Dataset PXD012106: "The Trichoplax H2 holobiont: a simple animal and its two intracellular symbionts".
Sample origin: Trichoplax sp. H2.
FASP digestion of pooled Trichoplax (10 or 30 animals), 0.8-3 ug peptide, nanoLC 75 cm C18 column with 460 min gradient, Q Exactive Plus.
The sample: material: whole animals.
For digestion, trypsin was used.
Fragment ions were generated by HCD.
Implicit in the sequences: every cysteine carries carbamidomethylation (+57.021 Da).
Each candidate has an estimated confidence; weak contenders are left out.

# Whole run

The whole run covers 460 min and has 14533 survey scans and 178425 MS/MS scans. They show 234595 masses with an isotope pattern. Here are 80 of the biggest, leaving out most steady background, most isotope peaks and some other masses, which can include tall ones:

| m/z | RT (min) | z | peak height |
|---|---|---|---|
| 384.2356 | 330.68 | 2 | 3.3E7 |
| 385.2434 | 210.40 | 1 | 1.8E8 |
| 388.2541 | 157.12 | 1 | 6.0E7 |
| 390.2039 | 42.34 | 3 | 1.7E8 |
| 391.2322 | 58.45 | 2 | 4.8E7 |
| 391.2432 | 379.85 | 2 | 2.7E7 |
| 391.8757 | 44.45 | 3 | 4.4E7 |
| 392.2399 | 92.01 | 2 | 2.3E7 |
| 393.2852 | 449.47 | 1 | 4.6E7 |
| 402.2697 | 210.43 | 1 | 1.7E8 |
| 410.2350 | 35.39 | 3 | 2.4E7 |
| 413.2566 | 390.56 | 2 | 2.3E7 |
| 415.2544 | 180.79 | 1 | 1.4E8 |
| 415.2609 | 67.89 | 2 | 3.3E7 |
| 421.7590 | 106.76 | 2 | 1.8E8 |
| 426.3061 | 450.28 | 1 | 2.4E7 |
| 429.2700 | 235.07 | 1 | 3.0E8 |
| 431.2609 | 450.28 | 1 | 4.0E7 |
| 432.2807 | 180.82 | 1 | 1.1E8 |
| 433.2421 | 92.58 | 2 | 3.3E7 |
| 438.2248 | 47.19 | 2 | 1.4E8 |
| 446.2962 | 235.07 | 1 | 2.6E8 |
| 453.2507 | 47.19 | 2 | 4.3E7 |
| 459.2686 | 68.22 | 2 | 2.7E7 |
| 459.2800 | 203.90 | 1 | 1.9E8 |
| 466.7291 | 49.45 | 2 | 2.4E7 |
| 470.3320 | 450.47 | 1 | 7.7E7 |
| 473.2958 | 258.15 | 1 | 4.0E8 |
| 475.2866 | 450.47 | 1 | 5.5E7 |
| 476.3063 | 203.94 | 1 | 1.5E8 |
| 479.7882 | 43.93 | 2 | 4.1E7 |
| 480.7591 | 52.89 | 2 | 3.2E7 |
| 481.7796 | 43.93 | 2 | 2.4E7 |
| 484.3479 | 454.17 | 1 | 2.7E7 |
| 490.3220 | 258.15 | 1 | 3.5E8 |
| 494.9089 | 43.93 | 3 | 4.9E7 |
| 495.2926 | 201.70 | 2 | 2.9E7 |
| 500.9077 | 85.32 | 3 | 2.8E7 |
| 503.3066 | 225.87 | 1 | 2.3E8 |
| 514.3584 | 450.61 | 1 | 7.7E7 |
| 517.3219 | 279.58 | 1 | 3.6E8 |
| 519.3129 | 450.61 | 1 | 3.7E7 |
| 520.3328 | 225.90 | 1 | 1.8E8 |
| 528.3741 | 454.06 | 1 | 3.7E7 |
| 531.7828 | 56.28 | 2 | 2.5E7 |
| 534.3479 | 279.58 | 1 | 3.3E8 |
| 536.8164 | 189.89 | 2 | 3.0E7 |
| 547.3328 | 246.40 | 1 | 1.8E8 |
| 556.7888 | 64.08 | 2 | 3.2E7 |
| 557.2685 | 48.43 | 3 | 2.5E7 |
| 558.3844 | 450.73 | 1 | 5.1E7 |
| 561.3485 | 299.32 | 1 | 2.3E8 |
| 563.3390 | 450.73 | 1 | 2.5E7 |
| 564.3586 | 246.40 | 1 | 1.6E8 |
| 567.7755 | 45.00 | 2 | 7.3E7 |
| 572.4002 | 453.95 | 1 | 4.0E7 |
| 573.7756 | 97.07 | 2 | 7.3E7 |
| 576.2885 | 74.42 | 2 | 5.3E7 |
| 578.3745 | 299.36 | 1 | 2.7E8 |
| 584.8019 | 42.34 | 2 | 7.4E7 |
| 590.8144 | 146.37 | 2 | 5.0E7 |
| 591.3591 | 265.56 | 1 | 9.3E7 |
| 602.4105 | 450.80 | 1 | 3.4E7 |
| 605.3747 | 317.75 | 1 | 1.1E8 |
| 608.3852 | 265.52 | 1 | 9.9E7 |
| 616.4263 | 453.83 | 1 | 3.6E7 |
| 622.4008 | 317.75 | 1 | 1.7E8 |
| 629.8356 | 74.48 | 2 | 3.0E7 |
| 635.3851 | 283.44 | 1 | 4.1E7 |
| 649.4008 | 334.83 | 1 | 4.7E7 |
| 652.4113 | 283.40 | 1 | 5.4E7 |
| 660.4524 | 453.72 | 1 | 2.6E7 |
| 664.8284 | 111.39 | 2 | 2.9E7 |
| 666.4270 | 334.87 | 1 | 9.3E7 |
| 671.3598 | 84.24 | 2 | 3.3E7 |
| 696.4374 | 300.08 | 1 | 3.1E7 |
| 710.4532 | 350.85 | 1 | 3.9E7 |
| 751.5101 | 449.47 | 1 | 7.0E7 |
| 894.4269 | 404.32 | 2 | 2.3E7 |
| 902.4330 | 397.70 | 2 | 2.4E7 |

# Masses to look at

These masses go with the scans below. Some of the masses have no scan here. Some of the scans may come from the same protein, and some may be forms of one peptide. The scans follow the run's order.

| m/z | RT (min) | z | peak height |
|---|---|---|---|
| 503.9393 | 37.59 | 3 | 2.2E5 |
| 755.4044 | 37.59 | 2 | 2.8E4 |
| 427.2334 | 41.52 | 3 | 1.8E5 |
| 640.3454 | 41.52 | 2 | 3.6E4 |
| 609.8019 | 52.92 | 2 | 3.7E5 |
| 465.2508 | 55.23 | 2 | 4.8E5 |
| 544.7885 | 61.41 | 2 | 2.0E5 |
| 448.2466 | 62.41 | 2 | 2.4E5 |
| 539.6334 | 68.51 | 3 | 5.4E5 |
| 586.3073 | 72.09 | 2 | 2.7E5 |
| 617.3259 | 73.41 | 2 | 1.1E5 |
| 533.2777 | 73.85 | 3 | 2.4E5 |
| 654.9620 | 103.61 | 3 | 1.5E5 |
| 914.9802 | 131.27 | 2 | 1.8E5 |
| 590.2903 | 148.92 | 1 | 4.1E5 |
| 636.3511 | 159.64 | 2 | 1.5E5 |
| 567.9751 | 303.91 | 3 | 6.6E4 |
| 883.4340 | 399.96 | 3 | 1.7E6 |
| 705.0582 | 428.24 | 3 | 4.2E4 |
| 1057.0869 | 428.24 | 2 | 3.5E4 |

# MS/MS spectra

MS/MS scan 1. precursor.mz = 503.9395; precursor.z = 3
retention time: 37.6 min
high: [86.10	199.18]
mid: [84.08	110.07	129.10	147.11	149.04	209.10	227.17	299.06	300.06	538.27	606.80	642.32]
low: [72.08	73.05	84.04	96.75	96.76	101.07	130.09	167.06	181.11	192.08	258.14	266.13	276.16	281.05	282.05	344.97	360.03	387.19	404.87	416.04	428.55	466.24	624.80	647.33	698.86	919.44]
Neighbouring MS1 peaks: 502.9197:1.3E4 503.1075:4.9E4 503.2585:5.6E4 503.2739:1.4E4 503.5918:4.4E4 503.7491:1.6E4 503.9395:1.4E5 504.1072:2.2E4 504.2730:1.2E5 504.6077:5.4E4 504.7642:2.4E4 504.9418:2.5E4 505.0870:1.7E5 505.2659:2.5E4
Peptide call: IIAHGVGSQNKEEK (confidence 0.99)
Source protein: Uncharacterized protein (TRIADDRAFT_53514, B3RPF3, Trichoplax adhaerens)
Peak identities:
72.08 imm V
84.04 imm E-H2O
84.08 imm K-NH3
86.10 imm L/I
101.07 imm Q
110.07 imm H
129.10 y1-H2O
130.09 y1-NH3
147.11 y1
181.11 int. AH-CO
199.18 a2
209.10 int. AH
227.17 b2
258.14 y2-H2O
266.13 int. AHG
276.16 y2
387.19 y3-H2O
404.87 y11+++
428.55 y12+++
466.24 y13+++
538.27 y10++
606.80 y11++
642.32 y12++
647.33 y5
698.86 y13++
919.44 y8

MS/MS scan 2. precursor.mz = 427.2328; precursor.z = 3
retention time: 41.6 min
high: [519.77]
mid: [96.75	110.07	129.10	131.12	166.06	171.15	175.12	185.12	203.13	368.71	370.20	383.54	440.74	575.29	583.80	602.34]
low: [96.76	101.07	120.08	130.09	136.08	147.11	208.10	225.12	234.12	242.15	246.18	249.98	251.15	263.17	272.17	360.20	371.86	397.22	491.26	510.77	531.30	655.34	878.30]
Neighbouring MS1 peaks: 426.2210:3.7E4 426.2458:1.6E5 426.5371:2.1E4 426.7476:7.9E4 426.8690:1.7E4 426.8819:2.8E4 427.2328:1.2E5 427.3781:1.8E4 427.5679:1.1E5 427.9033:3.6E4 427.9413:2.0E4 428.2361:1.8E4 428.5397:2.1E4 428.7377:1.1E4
Peptide call: IQGTSGPNPRPR (confidence 0.99)
Source protein: Host cell factor Kelch-repeats domain-containing protein (TRIADDRAFT_2707, B3RXZ9, Trichoplax adhaerens)
Peak identities:
101.07 imm Q
175.12 y1
225.12 b2-NH3
242.15 b2
263.17 y4++
272.17 y2
360.20 y6-NH3++
368.71 y6++
397.22 y7++
440.74 y8++
491.26 y9++
510.77 y10-H2O++
519.77 y10++
575.29 y11-NH3++
583.80 y11++

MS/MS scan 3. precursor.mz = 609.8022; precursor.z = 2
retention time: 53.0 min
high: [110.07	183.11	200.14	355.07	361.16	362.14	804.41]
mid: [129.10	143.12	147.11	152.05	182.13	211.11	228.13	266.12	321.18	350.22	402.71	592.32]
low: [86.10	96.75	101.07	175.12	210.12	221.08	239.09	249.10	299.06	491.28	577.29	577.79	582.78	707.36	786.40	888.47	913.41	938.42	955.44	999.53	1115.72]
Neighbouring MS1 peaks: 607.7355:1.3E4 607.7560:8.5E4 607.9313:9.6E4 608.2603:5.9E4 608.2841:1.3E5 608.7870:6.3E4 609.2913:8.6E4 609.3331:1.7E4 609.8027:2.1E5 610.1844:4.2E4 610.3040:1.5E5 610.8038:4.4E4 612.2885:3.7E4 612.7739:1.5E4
Peptide call: no confident match

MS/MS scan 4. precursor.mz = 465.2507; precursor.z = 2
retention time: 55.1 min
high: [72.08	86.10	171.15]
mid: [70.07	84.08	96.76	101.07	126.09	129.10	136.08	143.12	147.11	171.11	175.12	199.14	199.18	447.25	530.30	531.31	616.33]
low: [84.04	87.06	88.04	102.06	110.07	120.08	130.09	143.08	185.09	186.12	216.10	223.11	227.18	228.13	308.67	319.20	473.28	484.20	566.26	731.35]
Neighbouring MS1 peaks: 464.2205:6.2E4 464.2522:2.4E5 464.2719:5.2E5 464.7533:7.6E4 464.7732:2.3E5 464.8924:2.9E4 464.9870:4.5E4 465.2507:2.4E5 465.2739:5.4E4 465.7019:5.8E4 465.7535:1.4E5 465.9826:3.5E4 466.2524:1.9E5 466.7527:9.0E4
Peptide call: VVDPAEATK (confidence 0.95)
Source protein: RRM domain-containing protein (TRIADDRAFT_56724, B3RWE9, Trichoplax adhaerens)
Peak identities:
70.07 imm P
72.08 imm V
84.04 imm E-H2O
84.08 imm K-NH3
88.04 imm D
102.06 imm E
129.10 y1-H2O
130.09 y1-NH3
147.11 y1
171.15 a2
199.14 b2
308.67 y6++
319.20 y3
616.33 y6
731.35 y7

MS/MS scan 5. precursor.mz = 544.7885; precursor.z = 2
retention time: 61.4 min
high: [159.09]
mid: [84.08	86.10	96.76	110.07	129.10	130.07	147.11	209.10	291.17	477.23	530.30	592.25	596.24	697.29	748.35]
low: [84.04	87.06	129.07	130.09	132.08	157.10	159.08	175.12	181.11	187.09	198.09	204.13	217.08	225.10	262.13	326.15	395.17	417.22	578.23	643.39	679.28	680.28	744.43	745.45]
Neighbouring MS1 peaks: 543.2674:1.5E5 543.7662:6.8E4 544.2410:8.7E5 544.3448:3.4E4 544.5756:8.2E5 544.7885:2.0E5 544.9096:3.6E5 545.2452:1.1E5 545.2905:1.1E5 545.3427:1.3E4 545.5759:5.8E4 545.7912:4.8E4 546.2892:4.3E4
Peptide call: AGSETIIQNR (confidence 0.90)
Source protein: DEP domain-containing mTOR-interacting protein (TRIADDRAFT_58260, B3S1B0, Trichoplax adhaerens)
Peak identities:
84.04 imm E-H2O
86.10 imm L/I
87.06 imm N
129.07 b2
175.12 y1
198.09 b3-H2O
417.22 y3
530.30 y4
643.39 y5
744.43 y6
Another precursor seems to contribute: HAADSNTWGVDGESGK (3+), giving y1 147.11, y2 204.13, b2 209.10, y3 291.17, b4 395.17, y5 477.23, y6 592.25, b6 596.24, b7 697.29, y8 748.35

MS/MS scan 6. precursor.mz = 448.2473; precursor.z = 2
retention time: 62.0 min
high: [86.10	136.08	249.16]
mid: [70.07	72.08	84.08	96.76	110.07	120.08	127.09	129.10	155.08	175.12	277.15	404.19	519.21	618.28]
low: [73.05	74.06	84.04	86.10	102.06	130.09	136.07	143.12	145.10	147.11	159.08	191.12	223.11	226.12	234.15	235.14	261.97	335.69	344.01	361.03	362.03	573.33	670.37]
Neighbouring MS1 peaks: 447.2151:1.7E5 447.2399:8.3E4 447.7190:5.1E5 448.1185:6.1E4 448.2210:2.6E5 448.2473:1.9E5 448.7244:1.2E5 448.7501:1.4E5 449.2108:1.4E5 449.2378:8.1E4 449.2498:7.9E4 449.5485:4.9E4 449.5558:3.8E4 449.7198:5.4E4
Peptide call: GPAPPLESK (confidence 0.98)
Source protein: Intraflagellar transport protein 88 homolog (TRIADDRAFT_56242, B3RXK5, Trichoplax adhaerens)
Peak identities:
70.07 imm P
84.04 imm E-H2O
84.08 imm K-NH3
86.10 imm L/I
102.06 imm E
127.09 a2
129.10 y1-H2O
130.09 y1-NH3
147.11 y1
155.08 b2
226.12 b3
234.15 y2
335.69 y6++
573.33 y5
670.37 y6

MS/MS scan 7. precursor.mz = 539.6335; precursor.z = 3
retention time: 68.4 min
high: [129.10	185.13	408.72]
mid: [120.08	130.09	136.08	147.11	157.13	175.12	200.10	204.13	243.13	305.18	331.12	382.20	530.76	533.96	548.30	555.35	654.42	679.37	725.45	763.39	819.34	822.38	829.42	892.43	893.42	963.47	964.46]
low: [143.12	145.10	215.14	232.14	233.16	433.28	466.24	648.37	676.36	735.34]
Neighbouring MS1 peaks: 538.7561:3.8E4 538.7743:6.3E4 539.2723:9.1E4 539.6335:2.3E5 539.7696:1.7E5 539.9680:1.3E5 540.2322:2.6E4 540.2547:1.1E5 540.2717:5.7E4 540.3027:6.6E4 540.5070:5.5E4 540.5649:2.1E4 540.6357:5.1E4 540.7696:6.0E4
Peptide call: IKIEQLSQENSSLK (confidence 0.60)
Source protein: X-box-binding protein 1 (TRIADDRAFT_64159, B3S4E1, Trichoplax adhaerens), if the peptide is right
Peak identities:
129.10 y1-H2O
130.09 y1-NH3
147.11 y1
533.96 p-NH3+++
548.30 y5
725.45 b6
892.43 y8

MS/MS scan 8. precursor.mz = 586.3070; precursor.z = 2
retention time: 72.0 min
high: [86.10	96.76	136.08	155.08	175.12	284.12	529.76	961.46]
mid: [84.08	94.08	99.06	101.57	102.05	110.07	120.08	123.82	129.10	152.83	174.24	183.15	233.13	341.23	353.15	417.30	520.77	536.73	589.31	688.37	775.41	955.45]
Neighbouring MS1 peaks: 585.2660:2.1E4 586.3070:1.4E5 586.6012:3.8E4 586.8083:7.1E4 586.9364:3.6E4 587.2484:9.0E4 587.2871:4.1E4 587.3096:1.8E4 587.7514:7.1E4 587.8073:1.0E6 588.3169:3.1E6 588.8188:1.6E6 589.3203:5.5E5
Peptide call: LPGESVTQANR (confidence 0.99)
Source protein: Intraflagellar transport protein 88 homolog (TRIADDRAFT_56242, B3RXK5, Trichoplax adhaerens)
Peak identities:
86.10 imm L/I
102.05 imm E
155.08 int. PG
175.12 y1
183.15 a2
284.12 int. PGE
520.77 y10-H2O++
529.76 y10++
589.31 y5
688.37 y6
775.41 y7
961.46 y9

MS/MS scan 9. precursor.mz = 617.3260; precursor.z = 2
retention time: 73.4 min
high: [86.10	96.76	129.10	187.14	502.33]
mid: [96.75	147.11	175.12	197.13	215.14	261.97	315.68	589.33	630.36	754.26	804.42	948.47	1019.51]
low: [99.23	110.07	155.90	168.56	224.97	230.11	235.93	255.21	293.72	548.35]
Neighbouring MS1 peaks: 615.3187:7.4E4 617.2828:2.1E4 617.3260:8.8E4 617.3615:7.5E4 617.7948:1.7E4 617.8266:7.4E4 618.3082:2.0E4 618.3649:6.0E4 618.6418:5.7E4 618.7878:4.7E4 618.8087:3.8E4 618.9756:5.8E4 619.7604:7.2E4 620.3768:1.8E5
Peptide call: ITAGSSSPTGSLR (confidence 0.90)
Source protein: Raptor N-terminal CASPase-like domain-containing protein (TRIADDRAFT_21042, B3RPQ9, Trichoplax adhaerens)
Peak identities:
86.10 imm L/I
175.12 y1
187.14 a2
197.13 b2-H2O
215.14 b2
230.11 int. TAG
315.68 y6++
630.36 y6
804.42 y8
948.47 y10
1019.51 y11

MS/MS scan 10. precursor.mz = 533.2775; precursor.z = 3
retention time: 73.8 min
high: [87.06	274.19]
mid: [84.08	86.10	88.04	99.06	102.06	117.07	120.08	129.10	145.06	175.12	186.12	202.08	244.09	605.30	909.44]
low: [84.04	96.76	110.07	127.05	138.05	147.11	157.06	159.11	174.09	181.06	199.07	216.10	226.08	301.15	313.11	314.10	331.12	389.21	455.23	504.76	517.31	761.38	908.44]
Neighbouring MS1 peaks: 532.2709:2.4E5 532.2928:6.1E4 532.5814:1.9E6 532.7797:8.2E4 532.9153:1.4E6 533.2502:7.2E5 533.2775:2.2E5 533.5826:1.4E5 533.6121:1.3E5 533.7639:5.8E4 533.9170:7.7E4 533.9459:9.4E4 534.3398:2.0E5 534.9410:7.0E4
Peptide call: NSEIIVASHNEGTVK (confidence 0.60)
Source protein: Proline dehydrogenase (TRIADDRAFT_1010, B3S1L1, Trichoplax adhaerens), if the peptide is right
Peak identities:
84.04 imm E-H2O
84.08 imm K-NH3
86.10 imm L/I
87.06 a1
102.06 imm E
110.07 imm H
129.10 y1-H2O
147.11 y1
174.09 a2
202.08 b2
313.11 b3-H2O
314.10 b3-NH3
331.12 b3
Another precursor seems to contribute: GSNESNVFEDKDVR (3+), giving b2 145.06, y1 175.12, y2 274.19, y3 389.21, y4 517.31, y6 761.38, y7 908.44

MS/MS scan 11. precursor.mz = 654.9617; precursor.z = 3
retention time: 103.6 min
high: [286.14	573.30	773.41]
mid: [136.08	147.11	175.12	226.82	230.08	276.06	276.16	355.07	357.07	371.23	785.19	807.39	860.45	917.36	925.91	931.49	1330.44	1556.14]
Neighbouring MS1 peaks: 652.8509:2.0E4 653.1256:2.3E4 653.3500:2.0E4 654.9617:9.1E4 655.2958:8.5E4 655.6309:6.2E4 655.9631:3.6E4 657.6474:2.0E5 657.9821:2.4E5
Peptide call: IGDLCDENDASSISHTTK (confidence 0.90)
Source protein: DEP domain-containing mTOR-interacting protein (TRIADDRAFT_58260, B3S1B0, Trichoplax adhaerens)
Peak identities:
147.11 y1
276.06 int. CD
286.14 b3
573.30 y5
773.41 y7
860.45 y8
917.36 b8
931.49 y9

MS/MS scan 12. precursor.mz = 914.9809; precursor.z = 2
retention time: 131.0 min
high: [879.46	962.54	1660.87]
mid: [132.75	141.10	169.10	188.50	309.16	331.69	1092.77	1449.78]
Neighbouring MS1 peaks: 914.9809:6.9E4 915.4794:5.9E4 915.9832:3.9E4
Peptide call: APPNPSTTTPPPPASQIR (confidence 0.60)
Source protein: RRM domain-containing protein (TRIADDRAFT_56724, B3RWE9, Trichoplax adhaerens), if the peptide is right
Peak identities:
141.10 a2
169.10 b2
309.16 int. PPN
879.46 y17++
962.54 y9
1449.78 y14
1660.87 y16

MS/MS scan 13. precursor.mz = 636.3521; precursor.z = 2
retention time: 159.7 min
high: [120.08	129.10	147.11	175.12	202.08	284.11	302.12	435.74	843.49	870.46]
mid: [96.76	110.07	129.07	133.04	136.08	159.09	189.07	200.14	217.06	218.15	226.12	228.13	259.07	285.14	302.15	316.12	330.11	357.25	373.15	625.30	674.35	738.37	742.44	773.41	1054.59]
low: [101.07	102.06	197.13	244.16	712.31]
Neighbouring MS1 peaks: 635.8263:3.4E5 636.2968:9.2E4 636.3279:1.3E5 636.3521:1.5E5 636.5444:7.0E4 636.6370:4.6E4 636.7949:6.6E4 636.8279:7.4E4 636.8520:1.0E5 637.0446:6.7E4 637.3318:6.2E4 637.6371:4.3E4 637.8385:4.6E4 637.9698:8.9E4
Peptide call: SNNLTLSANPLK (confidence 0.99)
Source protein: Host cell factor Kelch-repeats domain-containing protein (TRIADDRAFT_2707, B3RXZ9, Trichoplax adhaerens)
Peak identities:
129.10 y1-H2O
147.11 y1
202.08 b2
316.12 b3
357.25 y3
742.44 y7
843.49 y8

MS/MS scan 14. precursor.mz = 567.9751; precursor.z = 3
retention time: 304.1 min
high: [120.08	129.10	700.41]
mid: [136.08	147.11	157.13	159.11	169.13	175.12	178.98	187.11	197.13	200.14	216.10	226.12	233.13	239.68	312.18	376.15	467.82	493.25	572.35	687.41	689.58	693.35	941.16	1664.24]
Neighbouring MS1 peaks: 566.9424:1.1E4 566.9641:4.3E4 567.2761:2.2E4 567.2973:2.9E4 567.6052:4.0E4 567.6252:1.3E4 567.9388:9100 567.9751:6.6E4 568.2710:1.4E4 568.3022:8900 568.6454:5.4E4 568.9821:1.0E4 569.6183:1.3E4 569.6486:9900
Peptide call: none found

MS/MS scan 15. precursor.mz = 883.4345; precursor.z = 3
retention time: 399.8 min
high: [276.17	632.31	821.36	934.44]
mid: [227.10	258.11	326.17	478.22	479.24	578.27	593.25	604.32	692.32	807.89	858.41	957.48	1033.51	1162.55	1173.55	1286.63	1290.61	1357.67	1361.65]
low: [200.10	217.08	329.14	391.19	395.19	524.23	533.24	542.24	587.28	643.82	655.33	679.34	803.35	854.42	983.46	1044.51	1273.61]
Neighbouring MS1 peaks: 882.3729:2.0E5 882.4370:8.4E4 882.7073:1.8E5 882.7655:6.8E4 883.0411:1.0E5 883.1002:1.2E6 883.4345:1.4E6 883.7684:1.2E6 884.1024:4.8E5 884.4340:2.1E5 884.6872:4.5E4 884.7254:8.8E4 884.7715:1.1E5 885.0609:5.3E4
Peptide call: RDNFVPEVSELAQEVIEVDSDTR with an M+1 precursor (confidence 0.90)
Source protein: Small ribosomal subunit protein eS17 (TRIADDRAFT_37356, B3RRT8, Trichoplax adhaerens)
Peak identities:
200.10 int. AQ
217.08 int. SE
227.10 int. PE
258.11 int. QE
276.17 y2
326.17 int. VPE
329.14 int. AQE
391.19 y3
478.22 y4
479.24 b8++
533.24 b4
542.24 int. PEVSE
578.27 b10-H2O++
587.28 b10++
593.25 y5
604.32 a5
632.31 b5
643.82 b11++
655.33 int. PEVSEL
679.34 b12++
692.32 y6
803.35 y7-H2O
807.89 b14++
821.36 y7
858.41 b7
934.44 y8
957.48 b8
1033.51 y9
1044.51 b9
1162.55 y10
1173.55 b10
1286.63 b11
1290.61 y11
1357.67 b12
1361.65 y12

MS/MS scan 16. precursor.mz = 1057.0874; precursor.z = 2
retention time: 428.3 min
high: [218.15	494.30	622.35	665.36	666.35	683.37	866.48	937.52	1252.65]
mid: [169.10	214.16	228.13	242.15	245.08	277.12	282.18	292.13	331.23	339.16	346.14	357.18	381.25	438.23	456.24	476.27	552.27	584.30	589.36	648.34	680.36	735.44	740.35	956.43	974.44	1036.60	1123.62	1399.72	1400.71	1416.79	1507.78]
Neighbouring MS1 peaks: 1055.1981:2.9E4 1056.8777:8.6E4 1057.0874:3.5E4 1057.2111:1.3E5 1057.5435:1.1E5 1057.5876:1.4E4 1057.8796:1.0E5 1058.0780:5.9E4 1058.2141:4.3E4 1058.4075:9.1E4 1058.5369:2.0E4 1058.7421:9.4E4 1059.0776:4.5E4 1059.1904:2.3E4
Peptide call: QILDNLTEIEELLLSLEK (confidence 0.90)
Source protein: HAUS augmin-like complex subunit 3 N-terminal domain-containing protein (TRIADDRAFT_58908, B3S404, Trichoplax adhaerens)
Peak identities:
214.16 a2
242.15 b2
476.27 y4
584.30 b5
589.36 y5
680.36 b6-NH3
1416.79 y12
1507.78 b13-NH3
Another precursor seems to contribute: INPTGTVPALVDDEFSLFESVAMIQYLAK (3+), giving y2 218.15, b2 228.13, y3 331.23, y4 494.30, y5 622.35, b7 683.37, y6 735.44, y7 866.48, y8 937.52, y10 1123.62, y12 1399.72

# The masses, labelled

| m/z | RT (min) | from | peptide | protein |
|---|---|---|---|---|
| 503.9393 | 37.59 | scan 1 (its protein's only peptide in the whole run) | IIAHGVGSQNKEEK | Uncharacterized protein (B3RPF3) (rests on one peptide) |
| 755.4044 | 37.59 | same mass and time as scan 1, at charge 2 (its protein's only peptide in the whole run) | IIAHGVGSQNKEEK | Uncharacterized protein (B3RPF3) (rests on one peptide) |
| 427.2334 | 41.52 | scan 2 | IQGTSGPNPRPR | Host cell factor Kelch-repeats domain-containing protein (B3RXZ9) |
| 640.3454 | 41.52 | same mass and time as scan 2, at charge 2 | IQGTSGPNPRPR | Host cell factor Kelch-repeats domain-containing protein (B3RXZ9) |
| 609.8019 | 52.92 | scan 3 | unlabelled | - |
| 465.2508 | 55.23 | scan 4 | VVDPAEATK | RRM domain-containing protein (B3RWE9) |
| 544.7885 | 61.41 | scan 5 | AGSETIIQNR | DEP domain-containing mTOR-interacting protein (B3S1B0) |
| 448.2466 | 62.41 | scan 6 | GPAPPLESK | Intraflagellar transport protein 88 homolog (B3RXK5) |
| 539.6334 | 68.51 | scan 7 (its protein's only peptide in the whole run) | IKIEQLSQENSSLK (uncertain) | X-box-binding protein 1 (B3S4E1), if the peptide is right (rests on one peptide) |
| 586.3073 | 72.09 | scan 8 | LPGESVTQANR | Intraflagellar transport protein 88 homolog (B3RXK5) |
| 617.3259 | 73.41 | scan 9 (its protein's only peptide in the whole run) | ITAGSSSPTGSLR | Raptor N-terminal CASPase-like domain-containing protein (B3RPQ9) (rests on one peptide) |
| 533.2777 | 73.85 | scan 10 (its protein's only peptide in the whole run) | NSEIIVASHNEGTVK (uncertain) | Proline dehydrogenase (B3S1L1), if the peptide is right (rests on one peptide) |
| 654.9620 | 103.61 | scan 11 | IGDLCDENDASSISHTTK | DEP domain-containing mTOR-interacting protein (B3S1B0) |
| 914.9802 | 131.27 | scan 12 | APPNPSTTTPPPPASQIR (uncertain) | RRM domain-containing protein (B3RWE9), if the peptide is right |
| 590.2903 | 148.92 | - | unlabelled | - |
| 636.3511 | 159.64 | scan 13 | SNNLTLSANPLK | Host cell factor Kelch-repeats domain-containing protein (B3RXZ9) |
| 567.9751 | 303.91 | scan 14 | unlabelled | - |
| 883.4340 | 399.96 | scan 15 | RDNFVPEVSELAQEVIEVDSDTR with an M+1 precursor | Small ribosomal subunit protein eS17 (B3RRT8) |
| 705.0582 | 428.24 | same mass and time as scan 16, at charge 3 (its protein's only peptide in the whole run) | QILDNLTEIEELLLSLEK | HAUS augmin-like complex subunit 3 N-terminal domain-containing protein (B3S404) (rests on one peptide) |
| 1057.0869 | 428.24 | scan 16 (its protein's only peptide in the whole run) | QILDNLTEIEELLLSLEK | HAUS augmin-like complex subunit 3 N-terminal domain-containing protein (B3S404) (rests on one peptide) |

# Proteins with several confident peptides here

- Scans 2 and 13: 2 peptides of Host cell factor Kelch-repeats domain-containing protein (TRIADDRAFT_2707, B3RXZ9, Trichoplax adhaerens). These scans cover residues 15-26 and 413-424 of its 425 residues.
- Scans 5 and 11: 2 peptides of DEP domain-containing mTOR-interacting protein (TRIADDRAFT_58260, B3S1B0, Trichoplax adhaerens). These scans cover residues 33-42 and 215-232 of its 366 residues.
- Scans 6 and 8: 2 peptides of Intraflagellar transport protein 88 homolog (TRIADDRAFT_56242, B3RXK5, Trichoplax adhaerens). These scans cover residues 95-114 of its 802 residues.